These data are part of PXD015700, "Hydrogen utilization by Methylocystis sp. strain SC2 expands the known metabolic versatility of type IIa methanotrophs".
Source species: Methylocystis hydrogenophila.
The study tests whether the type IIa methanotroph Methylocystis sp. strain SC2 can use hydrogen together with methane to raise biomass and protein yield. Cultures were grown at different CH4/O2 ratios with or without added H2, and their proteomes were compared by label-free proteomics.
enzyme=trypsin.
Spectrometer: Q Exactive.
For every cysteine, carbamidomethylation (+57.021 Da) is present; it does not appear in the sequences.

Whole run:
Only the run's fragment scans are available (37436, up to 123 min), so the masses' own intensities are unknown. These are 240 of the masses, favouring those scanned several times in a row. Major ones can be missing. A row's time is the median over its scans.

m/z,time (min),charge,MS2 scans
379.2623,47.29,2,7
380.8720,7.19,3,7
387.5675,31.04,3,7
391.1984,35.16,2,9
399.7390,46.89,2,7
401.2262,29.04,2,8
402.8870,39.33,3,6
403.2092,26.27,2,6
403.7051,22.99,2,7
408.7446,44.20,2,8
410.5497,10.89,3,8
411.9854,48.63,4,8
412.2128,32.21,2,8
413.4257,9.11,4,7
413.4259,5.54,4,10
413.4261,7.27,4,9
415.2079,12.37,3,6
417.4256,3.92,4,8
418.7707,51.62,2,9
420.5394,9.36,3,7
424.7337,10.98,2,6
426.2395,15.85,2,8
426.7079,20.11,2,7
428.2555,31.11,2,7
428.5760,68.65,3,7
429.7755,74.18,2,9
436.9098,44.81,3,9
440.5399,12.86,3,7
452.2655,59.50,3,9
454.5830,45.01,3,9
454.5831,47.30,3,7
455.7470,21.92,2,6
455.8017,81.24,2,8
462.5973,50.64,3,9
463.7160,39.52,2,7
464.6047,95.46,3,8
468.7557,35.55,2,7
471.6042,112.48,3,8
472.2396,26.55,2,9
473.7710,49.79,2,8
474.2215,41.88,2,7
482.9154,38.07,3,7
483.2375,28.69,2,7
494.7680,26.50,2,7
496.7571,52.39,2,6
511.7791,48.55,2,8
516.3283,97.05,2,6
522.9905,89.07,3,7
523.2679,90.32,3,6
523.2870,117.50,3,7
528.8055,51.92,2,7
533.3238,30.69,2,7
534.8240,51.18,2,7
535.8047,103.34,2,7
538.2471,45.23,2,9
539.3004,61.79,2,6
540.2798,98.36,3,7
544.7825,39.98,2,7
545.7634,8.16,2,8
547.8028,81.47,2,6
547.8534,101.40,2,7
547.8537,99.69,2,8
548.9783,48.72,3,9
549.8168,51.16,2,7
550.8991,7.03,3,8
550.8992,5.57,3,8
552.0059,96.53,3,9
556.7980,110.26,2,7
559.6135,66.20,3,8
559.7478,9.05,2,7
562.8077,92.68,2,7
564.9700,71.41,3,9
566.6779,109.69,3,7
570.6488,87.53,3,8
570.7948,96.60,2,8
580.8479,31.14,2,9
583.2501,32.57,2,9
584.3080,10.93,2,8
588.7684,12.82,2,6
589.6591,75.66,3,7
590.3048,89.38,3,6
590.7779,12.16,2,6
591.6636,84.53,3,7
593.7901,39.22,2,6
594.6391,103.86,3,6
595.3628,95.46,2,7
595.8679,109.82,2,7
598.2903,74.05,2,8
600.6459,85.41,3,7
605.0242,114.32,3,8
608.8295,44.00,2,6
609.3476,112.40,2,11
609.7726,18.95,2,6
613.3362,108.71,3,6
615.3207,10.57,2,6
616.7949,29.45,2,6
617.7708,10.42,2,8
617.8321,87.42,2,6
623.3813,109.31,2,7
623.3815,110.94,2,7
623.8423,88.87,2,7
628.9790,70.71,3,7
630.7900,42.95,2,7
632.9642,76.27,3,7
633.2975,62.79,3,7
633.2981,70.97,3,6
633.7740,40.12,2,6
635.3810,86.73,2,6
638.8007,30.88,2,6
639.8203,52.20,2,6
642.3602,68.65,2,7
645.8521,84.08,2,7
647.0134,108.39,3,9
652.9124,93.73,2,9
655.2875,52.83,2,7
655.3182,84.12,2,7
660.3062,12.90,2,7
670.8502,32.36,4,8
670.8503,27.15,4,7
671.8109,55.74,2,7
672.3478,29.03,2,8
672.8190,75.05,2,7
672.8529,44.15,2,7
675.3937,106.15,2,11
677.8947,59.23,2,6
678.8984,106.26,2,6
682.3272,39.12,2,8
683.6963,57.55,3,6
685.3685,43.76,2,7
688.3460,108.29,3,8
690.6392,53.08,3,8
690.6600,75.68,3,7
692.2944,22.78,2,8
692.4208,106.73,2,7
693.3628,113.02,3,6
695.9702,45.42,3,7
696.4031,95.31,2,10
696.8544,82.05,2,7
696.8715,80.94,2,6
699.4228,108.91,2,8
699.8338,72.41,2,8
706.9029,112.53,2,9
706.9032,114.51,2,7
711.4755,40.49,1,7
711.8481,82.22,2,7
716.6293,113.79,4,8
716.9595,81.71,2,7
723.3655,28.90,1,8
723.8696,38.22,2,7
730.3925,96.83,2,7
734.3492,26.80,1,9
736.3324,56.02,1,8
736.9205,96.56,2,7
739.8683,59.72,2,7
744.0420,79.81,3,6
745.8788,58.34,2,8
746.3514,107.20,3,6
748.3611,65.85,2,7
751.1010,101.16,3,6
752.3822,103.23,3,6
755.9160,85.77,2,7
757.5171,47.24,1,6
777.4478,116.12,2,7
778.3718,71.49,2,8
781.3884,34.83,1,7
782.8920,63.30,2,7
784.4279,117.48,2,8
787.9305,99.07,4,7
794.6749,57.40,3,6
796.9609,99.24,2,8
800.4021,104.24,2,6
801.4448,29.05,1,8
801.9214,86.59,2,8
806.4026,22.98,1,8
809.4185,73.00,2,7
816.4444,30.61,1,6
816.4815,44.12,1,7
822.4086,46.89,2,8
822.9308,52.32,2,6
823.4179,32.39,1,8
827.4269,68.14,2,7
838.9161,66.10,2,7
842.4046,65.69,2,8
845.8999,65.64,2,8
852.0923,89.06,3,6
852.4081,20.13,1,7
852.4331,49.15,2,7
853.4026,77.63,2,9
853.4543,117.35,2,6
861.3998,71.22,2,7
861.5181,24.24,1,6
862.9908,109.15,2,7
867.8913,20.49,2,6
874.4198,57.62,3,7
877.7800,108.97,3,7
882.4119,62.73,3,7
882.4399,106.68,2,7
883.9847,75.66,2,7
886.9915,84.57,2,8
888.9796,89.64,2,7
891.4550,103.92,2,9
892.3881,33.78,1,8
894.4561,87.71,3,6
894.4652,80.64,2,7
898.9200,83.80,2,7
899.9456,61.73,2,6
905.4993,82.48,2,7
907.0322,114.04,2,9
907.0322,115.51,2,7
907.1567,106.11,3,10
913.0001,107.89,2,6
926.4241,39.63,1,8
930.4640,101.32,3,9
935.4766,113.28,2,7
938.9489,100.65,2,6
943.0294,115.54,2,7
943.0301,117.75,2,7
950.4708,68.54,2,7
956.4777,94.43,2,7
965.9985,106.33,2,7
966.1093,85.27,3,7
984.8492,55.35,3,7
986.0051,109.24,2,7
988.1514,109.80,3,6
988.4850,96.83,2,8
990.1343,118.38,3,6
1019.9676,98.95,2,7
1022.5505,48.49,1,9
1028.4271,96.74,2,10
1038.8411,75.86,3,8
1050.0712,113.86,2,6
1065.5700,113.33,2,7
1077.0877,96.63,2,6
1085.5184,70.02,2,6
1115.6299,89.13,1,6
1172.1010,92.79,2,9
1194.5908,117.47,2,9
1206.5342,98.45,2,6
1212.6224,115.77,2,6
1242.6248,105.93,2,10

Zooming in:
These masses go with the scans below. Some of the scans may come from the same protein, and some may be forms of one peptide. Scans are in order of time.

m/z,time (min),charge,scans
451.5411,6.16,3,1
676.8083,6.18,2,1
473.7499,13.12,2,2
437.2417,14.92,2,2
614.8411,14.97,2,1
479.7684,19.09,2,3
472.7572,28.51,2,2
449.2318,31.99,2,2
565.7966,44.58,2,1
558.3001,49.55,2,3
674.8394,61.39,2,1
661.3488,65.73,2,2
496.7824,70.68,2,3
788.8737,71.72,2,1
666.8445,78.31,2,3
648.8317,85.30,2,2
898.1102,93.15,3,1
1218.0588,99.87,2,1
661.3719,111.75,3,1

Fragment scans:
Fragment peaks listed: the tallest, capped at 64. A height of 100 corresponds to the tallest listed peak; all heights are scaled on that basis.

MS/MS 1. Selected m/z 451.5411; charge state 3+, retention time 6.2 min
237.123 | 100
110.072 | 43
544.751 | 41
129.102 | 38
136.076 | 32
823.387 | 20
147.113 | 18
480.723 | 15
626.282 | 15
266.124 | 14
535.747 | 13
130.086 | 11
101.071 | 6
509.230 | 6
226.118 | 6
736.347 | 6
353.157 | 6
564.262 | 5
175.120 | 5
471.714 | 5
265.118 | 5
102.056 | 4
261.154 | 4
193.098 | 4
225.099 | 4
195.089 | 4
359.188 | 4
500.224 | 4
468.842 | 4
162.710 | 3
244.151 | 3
Peak assignments: y1 = 147.113 | y2 = 261.154 | y5 = 564.262 | y7 = 736.347 | y8 = 823.387 | y9(2+) = 480.723 | y10(2+) = 509.230 | y11(2+) = 544.751 | y12(2+) = 626.282 | b2 = 265.118 | y1-18 = 129.102 | y1-17 = 130.086 | y9-18(2+) = 471.714 | y10-18(2+) = 500.224 | y11-18(2+) = 535.747 | a2 = 237.123 | internal-GH = 195.089 | internal-HS = 225.099 | internal-AGH = 266.124 | internal-AGHS = 353.157 | E immonium = 102.056 | H immonium = 110.072 | Y immonium = 136.076
Proposed sequence: TYAGHSTASESNK (prob. 0.99)

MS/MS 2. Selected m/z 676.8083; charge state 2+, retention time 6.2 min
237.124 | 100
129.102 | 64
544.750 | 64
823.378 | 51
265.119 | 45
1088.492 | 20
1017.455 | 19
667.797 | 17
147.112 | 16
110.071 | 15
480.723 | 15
The same neutral mass as scan 1, at another charge and at about the same time. Shared peaks include that scan's b2, y1, y8, y9(2+) and y11(2+).
Peak assignments: y1 = 147.112 | y8 = 823.378 | y9(2+) = 480.723 | y10 = 1017.455 | y11 = 1088.492 | y11(2+) = 544.750 | b2 = 265.119 | y1-18 = 129.102 | a2 = 237.124 | precursor-18(2+) = 667.797 | H immonium = 110.071
Proposed sequence: TYAGHSTASESNK (prob. 0.90)

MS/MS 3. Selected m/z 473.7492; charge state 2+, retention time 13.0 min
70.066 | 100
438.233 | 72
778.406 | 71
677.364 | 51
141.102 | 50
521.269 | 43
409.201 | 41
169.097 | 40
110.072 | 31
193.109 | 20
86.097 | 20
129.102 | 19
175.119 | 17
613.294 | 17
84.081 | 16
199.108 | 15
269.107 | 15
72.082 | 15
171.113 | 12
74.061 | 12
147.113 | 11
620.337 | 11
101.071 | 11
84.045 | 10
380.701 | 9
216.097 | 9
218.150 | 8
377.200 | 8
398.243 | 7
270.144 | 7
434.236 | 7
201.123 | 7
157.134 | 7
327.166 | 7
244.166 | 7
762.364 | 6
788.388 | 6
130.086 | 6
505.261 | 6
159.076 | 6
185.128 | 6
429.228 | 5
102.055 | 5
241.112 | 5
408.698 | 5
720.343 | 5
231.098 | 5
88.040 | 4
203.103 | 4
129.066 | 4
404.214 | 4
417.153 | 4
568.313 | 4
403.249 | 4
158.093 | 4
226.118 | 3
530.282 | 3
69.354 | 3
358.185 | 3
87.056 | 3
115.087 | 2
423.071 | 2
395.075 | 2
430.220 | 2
Peak assignments: y1 = 175.119 | y4 = 434.236 | y5 = 521.269 | y6 = 620.337 | y7 = 677.364 | y8 = 778.406 | y9(2+) = 438.233 | b2 = 169.097 | b3 = 270.144 | b4 = 327.166 | y1-17 = 158.093 | y8-18(2+) = 380.701 | y9-18(2+) = 429.228 | a2 = 141.102 | internal-TG = 159.076 | internal-PT-28 = 171.113 | internal-PT = 199.108 | P immonium = 70.066 | V immonium = 72.082 | T immonium = 74.061
Proposed sequence: APTGVSSTAR (prob. 0.99)

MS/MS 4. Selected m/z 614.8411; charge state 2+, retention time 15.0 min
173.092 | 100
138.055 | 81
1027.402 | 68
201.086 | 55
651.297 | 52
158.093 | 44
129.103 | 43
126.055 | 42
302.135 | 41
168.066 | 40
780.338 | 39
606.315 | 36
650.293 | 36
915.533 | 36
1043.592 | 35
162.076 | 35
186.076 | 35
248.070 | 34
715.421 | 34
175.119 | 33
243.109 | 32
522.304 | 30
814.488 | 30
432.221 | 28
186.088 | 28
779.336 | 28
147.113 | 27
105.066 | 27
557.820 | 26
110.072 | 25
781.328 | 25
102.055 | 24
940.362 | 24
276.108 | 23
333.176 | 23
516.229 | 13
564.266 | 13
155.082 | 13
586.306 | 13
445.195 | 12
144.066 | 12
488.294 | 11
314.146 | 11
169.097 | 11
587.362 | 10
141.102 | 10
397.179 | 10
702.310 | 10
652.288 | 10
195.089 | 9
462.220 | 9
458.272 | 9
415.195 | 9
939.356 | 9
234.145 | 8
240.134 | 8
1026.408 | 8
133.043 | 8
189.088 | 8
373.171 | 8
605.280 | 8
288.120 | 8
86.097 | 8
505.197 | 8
Peak assignments: y1 = 175.119 | y4 = 488.294 | y5 = 587.362 | y6 = 715.421 | y7 = 814.488 | y8 = 915.533 | y8(2+) = 458.272 | y10 = 1043.592 | y10(2+) = 522.304 | y11(2+) = 557.820 | b2 = 186.088 | b3 = 243.109 | b4 = 314.146 | b5 = 415.195 | b5-18 = 397.179 | a2 = 158.093
Proposed sequence: NAGATVQVAKNR (prob. 0.99)

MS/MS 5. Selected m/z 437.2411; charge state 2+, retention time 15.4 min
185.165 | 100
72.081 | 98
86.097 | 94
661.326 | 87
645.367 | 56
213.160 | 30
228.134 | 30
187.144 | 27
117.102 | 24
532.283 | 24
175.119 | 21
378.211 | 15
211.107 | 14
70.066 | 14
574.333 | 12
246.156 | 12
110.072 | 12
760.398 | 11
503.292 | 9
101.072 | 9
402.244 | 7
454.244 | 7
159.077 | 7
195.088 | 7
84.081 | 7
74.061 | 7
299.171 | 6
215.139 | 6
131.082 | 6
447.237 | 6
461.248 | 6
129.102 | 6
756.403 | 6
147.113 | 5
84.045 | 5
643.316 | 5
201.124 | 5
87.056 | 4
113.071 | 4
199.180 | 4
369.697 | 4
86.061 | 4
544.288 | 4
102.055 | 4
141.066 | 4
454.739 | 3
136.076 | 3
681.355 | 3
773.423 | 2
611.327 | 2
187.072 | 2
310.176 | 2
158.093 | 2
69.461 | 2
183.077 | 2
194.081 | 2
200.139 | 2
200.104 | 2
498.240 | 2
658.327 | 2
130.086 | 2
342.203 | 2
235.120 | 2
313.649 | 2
Peak assignments: y1 = 175.119 | y2 = 246.156 | y4 = 461.248 | y5 = 532.283 | y6 = 661.326 | y7 = 760.398 | b2 = 213.160 | b3 = 342.203 | y1-17 = 158.093 | y6-18 = 643.316 | b7-18 = 681.355 | a2 = 185.165 | V immonium = 72.081 | T immonium = 74.061 | E-18 immonium = 84.045 | L/I immonium = 86.097 | N immonium = 87.056 | E immonium = 102.055
Proposed sequence: LVEANTAR (prob. 0.99)

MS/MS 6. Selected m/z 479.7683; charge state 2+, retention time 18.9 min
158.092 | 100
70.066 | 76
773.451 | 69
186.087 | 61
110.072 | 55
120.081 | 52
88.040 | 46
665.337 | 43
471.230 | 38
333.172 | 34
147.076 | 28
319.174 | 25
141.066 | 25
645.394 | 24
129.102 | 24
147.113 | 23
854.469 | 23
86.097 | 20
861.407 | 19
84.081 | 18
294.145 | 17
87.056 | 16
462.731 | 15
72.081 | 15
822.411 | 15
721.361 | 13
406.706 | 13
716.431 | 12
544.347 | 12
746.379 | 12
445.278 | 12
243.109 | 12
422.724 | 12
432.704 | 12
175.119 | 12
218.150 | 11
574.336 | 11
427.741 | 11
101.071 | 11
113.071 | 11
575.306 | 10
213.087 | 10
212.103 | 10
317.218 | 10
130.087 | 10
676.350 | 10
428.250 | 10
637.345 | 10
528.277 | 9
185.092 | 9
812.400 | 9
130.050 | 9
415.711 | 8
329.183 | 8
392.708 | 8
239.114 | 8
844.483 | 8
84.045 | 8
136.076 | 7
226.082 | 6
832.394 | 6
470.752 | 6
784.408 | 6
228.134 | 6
Compared with scan 4, the neutral mass is about 270.15 Da lighter. The peaks in common include that scan's b2 and b3. Shifted by that mass: that scan's y4 to 218.150 (y2 here), y5 to 317.218 (y3 here), y6 to 445.278 (y4 here), y7 to 544.347 (y5 here), y8 to 645.394 (y6 here).
Peak assignments: y1 = 147.113 | y2 = 218.150 | y3 = 317.218 | y4 = 445.278 | y5 = 544.347 | y6 = 645.394 | y7 = 716.431 | y8 = 773.451 | y9 = 844.483 | b2 = 186.087 | b3 = 243.109 | y1-18 = 129.102 | y1-17 = 130.087 | y4-17 = 428.250 | b3-17 = 226.082 | a1 = 87.056 | a2 = 158.092 | internal-TVQ = 329.183 | V immonium = 72.081 | Q-17 immonium = 84.045 | K-17 immonium = 84.081 | Q immonium = 101.071
Proposed sequence: NAGATVQVAK (prob. 0.99)

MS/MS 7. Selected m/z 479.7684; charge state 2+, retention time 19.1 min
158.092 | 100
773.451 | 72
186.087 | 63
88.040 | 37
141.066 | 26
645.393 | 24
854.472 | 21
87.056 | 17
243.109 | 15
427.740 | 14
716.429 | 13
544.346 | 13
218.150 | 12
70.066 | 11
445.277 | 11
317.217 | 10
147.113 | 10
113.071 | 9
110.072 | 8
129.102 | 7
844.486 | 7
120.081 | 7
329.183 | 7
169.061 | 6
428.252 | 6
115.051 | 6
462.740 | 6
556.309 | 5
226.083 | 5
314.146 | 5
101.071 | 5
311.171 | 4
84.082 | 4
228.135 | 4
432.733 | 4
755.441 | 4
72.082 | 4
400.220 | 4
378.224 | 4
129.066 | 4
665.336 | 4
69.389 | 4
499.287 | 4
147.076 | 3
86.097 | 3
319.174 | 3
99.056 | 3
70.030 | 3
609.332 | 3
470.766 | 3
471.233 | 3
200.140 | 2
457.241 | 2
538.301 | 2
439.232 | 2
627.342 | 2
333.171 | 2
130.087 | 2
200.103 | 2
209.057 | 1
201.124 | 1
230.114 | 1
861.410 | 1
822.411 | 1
Same precursor as scan 6 and at about the same time. Shared peaks include that scan's y2, y3, y4, y5, y6, y7, y8 and y9.
Peak assignments: y1 = 147.113 | y2 = 218.150 | y3 = 317.217 | y4 = 445.277 | y5 = 544.346 | y6 = 645.393 | y7 = 716.429 | y8 = 773.451 | y9 = 844.486 | b2 = 186.087 | b3 = 243.109 | b4 = 314.146 | y1-18 = 129.102 | y1-17 = 130.087 | y2-18 = 200.140 | y2-17 = 201.124 | y4-17 = 428.252 | y8-18 = 755.441 | y8-18(2+) = 378.224 | b2-17 = 169.061 | b3-17 = 226.083 | a1 = 87.056 | a2 = 158.092 | precursor-18(2+) = 470.766 | internal-AG = 129.066 | internal-AGA = 200.103 | internal-VQ = 228.135 | internal-GAT = 230.114 | internal-TVQ-18 = 311.171 | internal-TVQ = 329.183 | internal-ATVQ = 400.220 | V immonium = 72.082 | K-17 immonium = 84.082 | Q immonium = 101.071
Proposed sequence: NAGATVQVAK (prob. 0.99)

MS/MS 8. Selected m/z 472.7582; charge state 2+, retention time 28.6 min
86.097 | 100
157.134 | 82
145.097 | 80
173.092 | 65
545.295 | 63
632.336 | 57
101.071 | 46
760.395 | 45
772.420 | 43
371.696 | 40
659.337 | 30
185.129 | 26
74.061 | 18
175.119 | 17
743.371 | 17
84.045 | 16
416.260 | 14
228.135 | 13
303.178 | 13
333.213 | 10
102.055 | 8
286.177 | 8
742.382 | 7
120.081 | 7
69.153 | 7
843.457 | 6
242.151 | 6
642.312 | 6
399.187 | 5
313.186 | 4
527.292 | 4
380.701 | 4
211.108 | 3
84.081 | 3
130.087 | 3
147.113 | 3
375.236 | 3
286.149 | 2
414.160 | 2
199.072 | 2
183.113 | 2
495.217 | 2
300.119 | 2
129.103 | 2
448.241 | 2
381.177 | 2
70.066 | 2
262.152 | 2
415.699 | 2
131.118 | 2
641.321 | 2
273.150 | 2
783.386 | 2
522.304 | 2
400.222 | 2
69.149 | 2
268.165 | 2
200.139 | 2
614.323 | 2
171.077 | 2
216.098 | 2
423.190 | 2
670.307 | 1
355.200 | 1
Peak assignments: y1 = 147.113 | y3 = 333.213 | y4 = 448.241 | y5 = 545.295 | y5(2+) = 273.150 | y6 = 659.337 | y7 = 772.420 | y8 = 843.457 | b2 = 173.092 | b3 = 286.177 | b4 = 400.222 | y1-18 = 129.103 | y1-17 = 130.087 | y6-18 = 641.321 | y6-17 = 642.312 | b3-18 = 268.165 | a1 = 74.061 | a2 = 145.097 | internal-AL-28 = 157.134 | internal-AL = 185.129 | internal-LN-28 = 200.139 | internal-LN = 228.135 | internal-PDS = 300.119 | internal-PDSV = 399.187 | internal-NPDS = 414.160 | P immonium = 70.066 | K-17 immonium = 84.081 | L/I immonium = 86.097
Proposed sequence: TALNPDSVK (prob. 0.90)

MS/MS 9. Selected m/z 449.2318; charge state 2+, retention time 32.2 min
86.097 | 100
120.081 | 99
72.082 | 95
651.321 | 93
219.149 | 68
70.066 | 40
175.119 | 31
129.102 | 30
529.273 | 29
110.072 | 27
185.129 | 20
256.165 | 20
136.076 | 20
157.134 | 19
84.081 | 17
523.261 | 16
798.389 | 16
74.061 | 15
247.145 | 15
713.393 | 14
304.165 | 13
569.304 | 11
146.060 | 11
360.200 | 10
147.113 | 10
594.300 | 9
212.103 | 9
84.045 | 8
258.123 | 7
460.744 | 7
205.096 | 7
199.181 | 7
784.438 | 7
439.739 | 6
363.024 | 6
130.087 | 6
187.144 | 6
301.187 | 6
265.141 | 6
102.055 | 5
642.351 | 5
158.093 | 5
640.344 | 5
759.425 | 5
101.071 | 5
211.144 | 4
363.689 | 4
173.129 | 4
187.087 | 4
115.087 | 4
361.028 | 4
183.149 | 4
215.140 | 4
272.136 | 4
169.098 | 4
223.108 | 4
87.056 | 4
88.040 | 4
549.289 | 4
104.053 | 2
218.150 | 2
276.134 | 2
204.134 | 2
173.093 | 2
Peak assignments: y1 = 175.119 | y3 = 360.200 | y4 = 523.261 | y5 = 594.300 | y6 = 651.321 | y7 = 798.389 | b2 = 247.145 | b3 = 304.165 | y1-17 = 158.093 | y2-17 = 272.136 | a2 = 219.149 | internal-FG = 205.096 | internal-FGA = 276.134 | V immonium = 72.082 | N immonium = 87.056 | F immonium = 120.081 | Y immonium = 136.076
Proposed sequence: VFGAYANR (prob. 0.99)

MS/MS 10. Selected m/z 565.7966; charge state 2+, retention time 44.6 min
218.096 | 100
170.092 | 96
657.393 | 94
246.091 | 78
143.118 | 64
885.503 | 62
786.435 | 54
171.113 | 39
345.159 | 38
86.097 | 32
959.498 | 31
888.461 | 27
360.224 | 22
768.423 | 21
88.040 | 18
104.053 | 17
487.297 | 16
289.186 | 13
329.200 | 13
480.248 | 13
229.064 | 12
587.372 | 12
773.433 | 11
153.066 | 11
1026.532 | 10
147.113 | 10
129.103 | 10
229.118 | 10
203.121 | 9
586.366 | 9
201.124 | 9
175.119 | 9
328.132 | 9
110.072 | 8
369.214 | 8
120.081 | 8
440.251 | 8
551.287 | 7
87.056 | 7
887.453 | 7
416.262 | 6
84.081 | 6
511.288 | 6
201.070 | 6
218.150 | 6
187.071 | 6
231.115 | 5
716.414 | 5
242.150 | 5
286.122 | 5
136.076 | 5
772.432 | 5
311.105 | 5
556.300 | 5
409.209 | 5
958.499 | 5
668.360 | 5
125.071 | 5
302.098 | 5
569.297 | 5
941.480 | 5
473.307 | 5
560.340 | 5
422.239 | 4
Peak assignments: y1 = 147.113 | y2 = 218.150 | y3 = 289.186 | y4 = 360.224 | y5 = 473.307 | y6 = 560.340 | y7 = 657.393 | y7(2+) = 329.200 | y8 = 786.435 | y9 = 885.503 | b2 = 246.091 | b3 = 345.159 | y1-18 = 129.103 | y2-17 = 201.124 | y8-18 = 768.423 | b2-17 = 229.064 | b3-17 = 328.132 | a1 = 87.056 | a2 = 218.096 | internal-MV-28 = 203.121 | internal-VE = 229.118 | internal-MV = 231.115 | internal-PSIA = 369.214 | internal-PSIAA = 440.251 | internal-PSIAAA = 511.288 | K-17 immonium = 84.081 | L/I immonium = 86.097 | M immonium = 104.053
Proposed sequence: NMVEPSIAAAK (prob. 0.99)

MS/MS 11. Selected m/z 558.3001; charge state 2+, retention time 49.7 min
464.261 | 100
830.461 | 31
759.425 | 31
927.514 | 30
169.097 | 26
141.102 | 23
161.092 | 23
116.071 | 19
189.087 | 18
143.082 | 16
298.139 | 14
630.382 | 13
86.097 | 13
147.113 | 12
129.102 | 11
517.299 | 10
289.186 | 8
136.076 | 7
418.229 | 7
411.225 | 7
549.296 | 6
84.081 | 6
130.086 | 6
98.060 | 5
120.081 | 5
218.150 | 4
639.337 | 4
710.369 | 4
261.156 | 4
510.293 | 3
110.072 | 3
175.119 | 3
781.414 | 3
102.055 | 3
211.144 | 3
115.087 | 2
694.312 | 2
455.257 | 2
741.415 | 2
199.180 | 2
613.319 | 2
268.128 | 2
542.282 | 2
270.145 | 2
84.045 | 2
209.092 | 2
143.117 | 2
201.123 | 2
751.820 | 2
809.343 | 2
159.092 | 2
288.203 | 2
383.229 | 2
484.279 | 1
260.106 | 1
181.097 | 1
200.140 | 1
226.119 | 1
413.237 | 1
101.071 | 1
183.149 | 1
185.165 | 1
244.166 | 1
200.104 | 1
Peak assignments: y1 = 147.113 | y2 = 218.150 | y3 = 289.186 | y4 = 418.229 | y5 = 517.299 | y6 = 630.382 | y7 = 759.425 | y8 = 830.461 | y9 = 927.514 | y9(2+) = 464.261 | b2 = 189.087 | y1-18 = 129.102 | y1-17 = 130.086 | y2-18 = 200.140 | y2-17 = 201.123 | y7-18 = 741.415 | y9-18(2+) = 455.257 | b3-18 = 268.128 | a2 = 161.092 | precursor-18(2+) = 549.296 | internal-AA-28 = 115.087 | internal-PA-28 = 141.102 | internal-AA = 143.082 | internal-PA = 169.097 | internal-TPA = 270.145 | internal-PAE = 298.139 | internal-PAEL = 411.225 | internal-AELV = 413.237 | internal-PAELV = 510.293 | internal-PAELVE = 639.337 | E-18 immonium = 84.045 | K-17 immonium = 84.081 | L/I immonium = 86.097 | E immonium = 102.055
Proposed sequence: STPAELVEAAK (prob. 0.99)

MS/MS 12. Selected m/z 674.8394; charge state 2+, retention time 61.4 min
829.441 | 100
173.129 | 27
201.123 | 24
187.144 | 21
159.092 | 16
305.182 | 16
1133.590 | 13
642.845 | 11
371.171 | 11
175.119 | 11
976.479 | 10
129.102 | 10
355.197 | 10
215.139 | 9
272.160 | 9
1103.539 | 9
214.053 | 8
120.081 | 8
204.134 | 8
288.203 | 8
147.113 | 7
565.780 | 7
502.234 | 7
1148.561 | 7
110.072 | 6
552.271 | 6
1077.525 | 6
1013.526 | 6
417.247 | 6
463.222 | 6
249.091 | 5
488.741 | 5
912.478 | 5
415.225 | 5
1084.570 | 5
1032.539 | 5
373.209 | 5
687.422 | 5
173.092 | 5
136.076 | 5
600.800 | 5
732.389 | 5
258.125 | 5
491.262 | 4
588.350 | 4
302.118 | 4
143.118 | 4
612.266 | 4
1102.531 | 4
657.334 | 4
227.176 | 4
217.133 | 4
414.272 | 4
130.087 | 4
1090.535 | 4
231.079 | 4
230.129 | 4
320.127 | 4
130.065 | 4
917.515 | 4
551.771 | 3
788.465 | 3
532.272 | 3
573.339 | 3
Peak assignments: y1 = 175.119 | y2 = 288.203 | y3 = 417.247 | y4 = 532.272 | y6 = 732.389 | y7 = 829.441 | y7(2+) = 415.225 | y8 = 976.479 | y8(2+) = 488.741 | y9 = 1077.525 | y10 = 1148.561 | b2 = 201.123 | b3 = 272.160 | b4 = 373.209 | y8-64 = 912.478 | y9-64 = 1013.526 | y10-64 = 1084.570 | y10-18(2+) = 565.780 | b4-18 = 355.197 | b5-18 = 502.234 | a2 = 173.129 | precursor-64(2+) = 642.845 | internal-AT = 173.092 | internal-TM(ox)-18 = 231.079 | internal-TM(ox) = 249.091 | internal-ATM(ox)-18 = 302.118 | internal-ATM(ox) = 320.127
Proposed sequence: SLATM(ox)PSLDELR (prob. 0.99)

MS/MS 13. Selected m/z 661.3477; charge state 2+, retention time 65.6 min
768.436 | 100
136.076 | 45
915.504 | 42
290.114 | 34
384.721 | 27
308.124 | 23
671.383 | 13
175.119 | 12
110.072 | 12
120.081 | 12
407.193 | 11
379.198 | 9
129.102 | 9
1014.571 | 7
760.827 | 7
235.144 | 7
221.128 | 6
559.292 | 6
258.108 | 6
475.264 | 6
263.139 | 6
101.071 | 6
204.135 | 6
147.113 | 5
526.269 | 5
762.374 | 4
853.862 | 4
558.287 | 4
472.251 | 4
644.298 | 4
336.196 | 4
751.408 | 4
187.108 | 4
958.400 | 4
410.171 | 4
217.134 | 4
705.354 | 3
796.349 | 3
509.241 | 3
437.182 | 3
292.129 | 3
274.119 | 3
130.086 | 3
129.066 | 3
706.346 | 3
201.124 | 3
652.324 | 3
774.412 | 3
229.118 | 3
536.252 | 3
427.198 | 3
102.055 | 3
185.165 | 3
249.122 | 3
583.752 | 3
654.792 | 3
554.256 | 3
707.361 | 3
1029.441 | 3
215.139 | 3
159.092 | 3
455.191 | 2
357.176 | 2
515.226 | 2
Peak assignments: y1 = 175.119 | y6 = 671.383 | y6(2+) = 336.196 | y7 = 768.436 | y7(2+) = 384.721 | y8 = 915.504 | y9 = 1014.571 | b3 = 308.124 | b4 = 407.193 | b5 = 554.256 | y7-17 = 751.408 | b3-18 = 290.114 | b5-18 = 536.252 | a4 = 379.198 | a5 = 526.269 | internal-SL = 201.124 | internal-YV-28 = 235.144 | internal-YV = 263.139 | Q immonium = 101.071 | F immonium = 120.081 | Y immonium = 136.076
Proposed sequence: GSYVFPPAQSLR (prob. 0.90)

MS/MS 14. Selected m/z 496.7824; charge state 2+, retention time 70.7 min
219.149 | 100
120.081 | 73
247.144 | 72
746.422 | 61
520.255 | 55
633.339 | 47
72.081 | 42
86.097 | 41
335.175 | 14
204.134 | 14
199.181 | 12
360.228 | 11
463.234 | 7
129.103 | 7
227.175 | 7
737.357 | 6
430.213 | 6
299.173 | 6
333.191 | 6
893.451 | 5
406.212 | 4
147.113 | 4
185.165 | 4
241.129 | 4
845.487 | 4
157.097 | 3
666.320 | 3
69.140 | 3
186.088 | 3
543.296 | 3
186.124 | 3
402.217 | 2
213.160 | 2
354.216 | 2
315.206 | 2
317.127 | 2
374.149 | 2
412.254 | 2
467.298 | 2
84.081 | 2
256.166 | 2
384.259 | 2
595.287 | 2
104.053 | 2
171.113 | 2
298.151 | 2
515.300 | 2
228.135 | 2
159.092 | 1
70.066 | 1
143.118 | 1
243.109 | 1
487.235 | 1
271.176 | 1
Peak assignments: y1 = 147.113 | y2 = 204.134 | y3 = 335.175 | y4 = 406.212 | y5 = 463.234 | y6 = 520.255 | y7 = 633.339 | y8 = 746.422 | y9 = 845.487 | b2 = 247.144 | b3 = 360.228 | y1-18 = 129.103 | y2-18 = 186.124 | a2 = 219.149 | internal-LG-28 = 143.118 | internal-LG = 171.113 | internal-VI-28 = 185.165 | internal-GGA = 186.088 | internal-IL-28 = 199.181 | internal-VI = 213.160 | internal-IL = 227.175 | internal-LGG = 228.135 | internal-LGGA = 299.173 | internal-GGAM = 317.127 | V immonium = 72.081 | K-17 immonium = 84.081 | L/I immonium = 86.097 | M immonium = 104.053 | F immonium = 120.081
Proposed sequence: FVILGGAMGK (prob. 0.99)

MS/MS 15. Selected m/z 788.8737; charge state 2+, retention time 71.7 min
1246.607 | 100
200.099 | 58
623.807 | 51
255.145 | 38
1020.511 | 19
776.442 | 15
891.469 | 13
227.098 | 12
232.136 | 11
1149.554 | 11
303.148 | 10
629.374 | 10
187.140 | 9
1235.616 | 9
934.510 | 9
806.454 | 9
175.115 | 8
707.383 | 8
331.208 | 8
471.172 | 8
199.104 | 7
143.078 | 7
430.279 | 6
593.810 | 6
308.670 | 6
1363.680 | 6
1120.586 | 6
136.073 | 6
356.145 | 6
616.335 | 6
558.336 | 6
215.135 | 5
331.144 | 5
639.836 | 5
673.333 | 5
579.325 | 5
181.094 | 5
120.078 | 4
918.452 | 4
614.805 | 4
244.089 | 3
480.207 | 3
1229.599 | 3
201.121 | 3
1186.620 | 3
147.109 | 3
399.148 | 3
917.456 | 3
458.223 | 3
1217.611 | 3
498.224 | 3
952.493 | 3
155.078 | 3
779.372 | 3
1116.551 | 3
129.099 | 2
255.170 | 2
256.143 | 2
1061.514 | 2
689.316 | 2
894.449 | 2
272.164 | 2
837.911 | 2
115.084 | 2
Peak assignments: y3 = 331.208 | y4 = 430.279 | y5 = 558.336 | y6 = 629.374 | y7 = 776.442 | y8 = 891.469 | y9 = 1020.511 | y10 = 1149.554 | y11 = 1246.607 | y11(2+) = 623.807 | b4 = 331.144 | y11-18(2+) = 614.805 | a4 = 303.148 | internal-PEE = 356.145 | internal-PEED = 471.172
Proposed sequence: AAGMPEEDFAQVVGR (prob. 0.99)

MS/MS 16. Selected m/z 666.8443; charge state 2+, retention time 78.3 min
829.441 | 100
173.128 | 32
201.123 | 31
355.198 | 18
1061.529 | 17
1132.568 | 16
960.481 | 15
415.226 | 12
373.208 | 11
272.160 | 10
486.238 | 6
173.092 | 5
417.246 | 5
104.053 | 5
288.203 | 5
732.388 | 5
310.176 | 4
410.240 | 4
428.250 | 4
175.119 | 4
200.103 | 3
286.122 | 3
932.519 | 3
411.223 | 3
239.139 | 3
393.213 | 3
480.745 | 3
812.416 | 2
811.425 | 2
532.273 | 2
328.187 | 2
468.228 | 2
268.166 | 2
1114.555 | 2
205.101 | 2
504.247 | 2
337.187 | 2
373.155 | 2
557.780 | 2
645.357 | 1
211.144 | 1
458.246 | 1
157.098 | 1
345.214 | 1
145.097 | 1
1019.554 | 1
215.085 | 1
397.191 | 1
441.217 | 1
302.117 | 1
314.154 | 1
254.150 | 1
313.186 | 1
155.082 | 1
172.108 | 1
Against scan 12, this peptide measures about 15.99 Da lighter. Recurring here: that scan's b4, y1, y2, y3, y4, y6, y7 and y7(2+). Moved by the same mass, divided by the ion's charge: that scan's y8 to 960.481, y8(2+) to 480.745, y9 to 1061.529, y10 to 1132.568.
Peak assignments: y1 = 175.119 | y2 = 288.203 | y3 = 417.246 | y4 = 532.273 | y5 = 645.357 | y6 = 732.388 | y7 = 829.441 | y7(2+) = 415.226 | y8 = 960.481 | y8(2+) = 480.745 | y9 = 1061.529 | y10 = 1132.568 | b2 = 201.123 | b3 = 272.160 | b4 = 373.208 | b5 = 504.247 | y7-18 = 811.425 | y7-17 = 812.416 | y10-18 = 1114.555 | y10-18(2+) = 557.780 | b3-18 = 254.150 | b4-18 = 355.198 | b5-18 = 486.238 | a2 = 173.128 | a4 = 345.214 | internal-AT-28 = 145.097 | internal-AT-18 = 155.082 | internal-AT = 173.092 | M immonium = 104.053
Proposed sequence: SLATMPSLDELR (prob. 0.99)

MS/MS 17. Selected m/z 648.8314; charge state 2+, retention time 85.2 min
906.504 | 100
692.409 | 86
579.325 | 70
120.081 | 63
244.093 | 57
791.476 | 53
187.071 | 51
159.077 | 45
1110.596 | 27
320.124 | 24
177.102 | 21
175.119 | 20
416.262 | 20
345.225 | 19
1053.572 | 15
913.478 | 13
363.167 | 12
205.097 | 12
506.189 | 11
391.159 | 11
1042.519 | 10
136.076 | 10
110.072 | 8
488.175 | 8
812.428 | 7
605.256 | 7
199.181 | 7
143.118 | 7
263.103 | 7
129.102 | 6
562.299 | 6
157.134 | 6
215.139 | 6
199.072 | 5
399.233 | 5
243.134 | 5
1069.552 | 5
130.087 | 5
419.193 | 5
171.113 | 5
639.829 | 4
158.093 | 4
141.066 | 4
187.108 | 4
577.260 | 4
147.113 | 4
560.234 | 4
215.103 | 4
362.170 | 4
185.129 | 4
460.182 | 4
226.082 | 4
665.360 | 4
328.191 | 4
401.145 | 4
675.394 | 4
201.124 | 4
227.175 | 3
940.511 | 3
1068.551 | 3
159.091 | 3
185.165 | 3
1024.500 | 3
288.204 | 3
Peak assignments: y1 = 175.119 | y2 = 288.204 | y3 = 345.225 | y4 = 416.262 | y5 = 579.325 | y6 = 692.409 | y7 = 791.476 | y8 = 906.504 | y9 = 1053.572 | y10 = 1110.596 | b2 = 187.071 | b3 = 244.093 | b4 = 391.159 | b5 = 506.189 | b6 = 605.256 | y1-17 = 158.093 | y4-17 = 399.233 | y5-17 = 562.299 | b3-18 = 226.082 | b5-18 = 488.175 | a2 = 159.077 | a4 = 363.167 | a6 = 577.260 | precursor-18(2+) = 639.829 | internal-GI-28 = 143.118 | internal-GI = 171.113 | internal-GF-28 = 177.102 | internal-DV-28 = 187.108 | internal-GF = 205.097 | internal-DV = 215.103 | internal-FD = 263.103 | internal-GFD = 320.124 | internal-FDV = 362.170 | internal-GFDV = 419.193 | F immonium = 120.081 | Y immonium = 136.076
Proposed sequence: DAGFDVIYAGIR (prob. 0.99)

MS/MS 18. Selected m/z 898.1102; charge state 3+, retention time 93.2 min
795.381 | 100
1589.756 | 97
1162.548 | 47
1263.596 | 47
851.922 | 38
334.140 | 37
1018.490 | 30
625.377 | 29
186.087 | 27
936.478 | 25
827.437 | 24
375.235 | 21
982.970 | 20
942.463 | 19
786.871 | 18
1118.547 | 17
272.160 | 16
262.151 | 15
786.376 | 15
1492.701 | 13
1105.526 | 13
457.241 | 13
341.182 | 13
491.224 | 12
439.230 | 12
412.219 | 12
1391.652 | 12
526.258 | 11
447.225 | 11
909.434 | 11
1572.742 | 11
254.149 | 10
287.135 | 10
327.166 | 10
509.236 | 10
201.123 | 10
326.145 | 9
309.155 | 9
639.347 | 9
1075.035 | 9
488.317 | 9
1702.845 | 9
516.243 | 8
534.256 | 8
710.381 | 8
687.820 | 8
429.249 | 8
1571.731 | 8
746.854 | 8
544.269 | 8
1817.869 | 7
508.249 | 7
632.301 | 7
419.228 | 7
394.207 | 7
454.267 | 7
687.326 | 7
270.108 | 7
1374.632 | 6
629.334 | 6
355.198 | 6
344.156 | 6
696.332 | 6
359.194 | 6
Peak assignments: y2 = 262.151 | y3 = 375.235 | y4 = 488.317 | y5 = 625.377 | y7 = 827.437 | y8 = 942.463 | y9 = 1105.526 | y10 = 1162.548 | y11 = 1263.596 | y11(2+) = 632.301 | y12 = 1391.652 | y12(2+) = 696.332 | y13 = 1492.701 | y13(2+) = 746.854 | y14 = 1589.756 | y14(2+) = 795.381 | y15 = 1702.845 | y15(2+) = 851.922 | y16 = 1817.869 | y16(2+) = 909.434 | y17(2+) = 982.970 | y18(2+) = 1018.490 | y19(2+) = 1075.035 | y20(2+) = 1118.547 | b2 = 186.087 | b3 = 287.135 | b4 = 344.156 | b5 = 457.241 | b6 = 544.269 | y12-17 = 1374.632 | y12-18(2+) = 687.326 | y12-17(2+) = 687.820 | y14-18 = 1571.731 | y14-18(2+) = 786.376 | y14-17(2+) = 786.871 | b3-17 = 270.108 | b4-18 = 326.145 | b5-18 = 439.230 | b6-18 = 526.258 | b7-18 = 639.347 | b8-18 = 710.381 | internal-LS = 201.123 | internal-TGL-18 = 254.149 | internal-TGL = 272.160 | internal-PTQ-18 = 309.155 | internal-PTQ = 327.166 | internal-AFD = 334.140 | internal-TGLS = 359.194 | internal-SIAF = 419.228 | internal-IAFD = 447.225 | y14-18 isotope = 1572.742
Proposed sequence: GQTGLSIAFDLPTQTGYDSDHILSR (prob. 0.99)

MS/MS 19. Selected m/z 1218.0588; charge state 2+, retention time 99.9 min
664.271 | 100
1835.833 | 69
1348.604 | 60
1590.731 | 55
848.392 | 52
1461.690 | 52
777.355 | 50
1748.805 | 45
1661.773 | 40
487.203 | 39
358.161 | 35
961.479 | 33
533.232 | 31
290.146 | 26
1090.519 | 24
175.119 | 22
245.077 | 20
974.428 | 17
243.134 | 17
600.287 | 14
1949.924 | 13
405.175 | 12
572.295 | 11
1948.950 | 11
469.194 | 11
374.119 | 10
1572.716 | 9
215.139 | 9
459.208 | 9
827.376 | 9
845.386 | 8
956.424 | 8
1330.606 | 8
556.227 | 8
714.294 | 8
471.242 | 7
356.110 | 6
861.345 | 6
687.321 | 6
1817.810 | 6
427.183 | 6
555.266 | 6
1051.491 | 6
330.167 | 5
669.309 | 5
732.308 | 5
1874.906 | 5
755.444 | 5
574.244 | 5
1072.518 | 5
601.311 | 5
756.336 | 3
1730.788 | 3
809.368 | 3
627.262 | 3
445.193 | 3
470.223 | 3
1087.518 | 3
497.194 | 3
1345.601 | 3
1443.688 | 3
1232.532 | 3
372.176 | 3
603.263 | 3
Peak assignments: no ion series assigned
Proposed sequence: no reliable match

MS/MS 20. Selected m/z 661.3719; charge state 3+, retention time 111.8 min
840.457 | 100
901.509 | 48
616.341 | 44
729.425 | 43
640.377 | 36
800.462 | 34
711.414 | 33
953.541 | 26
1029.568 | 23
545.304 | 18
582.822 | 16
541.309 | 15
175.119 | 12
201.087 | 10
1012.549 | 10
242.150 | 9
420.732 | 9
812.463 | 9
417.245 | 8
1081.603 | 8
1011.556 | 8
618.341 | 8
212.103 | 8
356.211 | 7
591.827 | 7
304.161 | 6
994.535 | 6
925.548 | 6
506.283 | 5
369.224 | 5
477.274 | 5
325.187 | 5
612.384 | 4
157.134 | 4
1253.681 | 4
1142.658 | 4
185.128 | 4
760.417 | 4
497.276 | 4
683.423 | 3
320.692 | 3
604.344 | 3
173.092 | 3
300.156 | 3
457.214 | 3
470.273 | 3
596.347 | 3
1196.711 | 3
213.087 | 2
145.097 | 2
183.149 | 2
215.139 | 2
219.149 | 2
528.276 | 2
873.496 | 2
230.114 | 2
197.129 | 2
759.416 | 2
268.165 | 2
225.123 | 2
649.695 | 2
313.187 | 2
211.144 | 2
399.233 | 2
Peak assignments: y1 = 175.119 | y2 = 304.161 | y3 = 417.245 | y4 = 545.304 | y5 = 616.341 | y6 = 729.425 | y7 = 800.462 | y8 = 901.509 | y9 = 1029.568 | y10 = 1142.658 | b3 = 399.233 | b4 = 470.273 | b5 = 541.309 | b6 = 640.377 | b6(2+) = 320.692 | b7 = 711.414 | b7(2+) = 356.211 | b8 = 840.457 | b8(2+) = 420.732 | b9 = 953.541 | b9(2+) = 477.274 | b10 = 1081.603 | b11(2+) = 591.827 | b12 = 1253.681 | y4-17 = 528.276 | y9-18 = 1011.556 | y9-17 = 1012.549 | y9-18(2+) = 506.283 | b11-18(2+) = 582.822 | b12-18(2+) = 618.341 | a6 = 612.384 | a7 = 683.423 | a8 = 812.463 | a9 = 925.548 | internal-TA-28 = 145.097 | internal-AL-28 = 157.134 | internal-TA = 173.092 | internal-AL = 185.128 | internal-EA = 201.087 | internal-QT-18 = 212.103 | internal-QT = 230.114 | internal-LQ = 242.150 | internal-VAE = 300.156 | internal-LAQ = 313.187
Proposed sequence: RLEAAVAELQTALAQLER (prob. 0.99)

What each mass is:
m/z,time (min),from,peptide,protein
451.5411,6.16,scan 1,TYAGHSTASESNK,Protein meaA (A0ABX6EI64)
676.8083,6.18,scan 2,TYAGHSTASESNK,Protein meaA (A0ABX6EI64)
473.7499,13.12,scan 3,APTGVSSTAR,Protein meaA (A0ABX6EI64)
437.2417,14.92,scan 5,LVEANTAR,Protein meaA (A0ABX6EI64)
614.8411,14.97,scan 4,NAGATVQVAKNR,rplJ
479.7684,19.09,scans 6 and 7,NAGATVQVAK,rplJ
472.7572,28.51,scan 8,TALNPDSVK,rplJ
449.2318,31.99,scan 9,VFGAYANR,rplJ
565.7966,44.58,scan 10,NMVEPSIAAAK,Protein meaA (A0ABX6EI64)
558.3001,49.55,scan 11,STPAELVEAAK,Protein meaA (A0ABX6EI64)
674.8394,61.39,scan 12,SLATM(ox)PSLDELR,rplJ
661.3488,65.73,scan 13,GSYVFPPAQSLR,a variant or close relative of Protein meaA (A0ABX6EI64)
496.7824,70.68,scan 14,FVILGGAMGK,rplJ
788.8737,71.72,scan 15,AAGMPEEDFAQVVGR,Protein meaA (A0ABX6EI64)
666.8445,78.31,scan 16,SLATMPSLDELR,rplJ
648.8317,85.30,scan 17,DAGFDVIYAGIR,Protein meaA (A0ABX6EI64)
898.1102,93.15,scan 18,GQTGLSIAFDLPTQTGYDSDHILSR,a variant or close relative of Protein meaA (A0ABX6EI64)
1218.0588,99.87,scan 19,no label,-
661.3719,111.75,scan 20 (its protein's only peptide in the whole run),RLEAAVAELQTALAQLER,DUF4164 family protein (A0A3G8M785) (rests on one peptide)

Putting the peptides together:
- Scans 1, 2, 3, 5, 10, 11, 13, 15, 17 and 18: 9 peptides of Protein meaA (F7D13_08500, A0ABX6EI64, Methylocystis rosea) or of its close relatives.
- Scans 4, 6, 7, 8, 9, 12, 14 and 16: 6 peptides of Large ribosomal subunit protein uL10 (rplJ, A0A3G8M165, Methylocystis rosea). These scans cover residues 45-56, 103-133 and 161-168 of its 171 residues.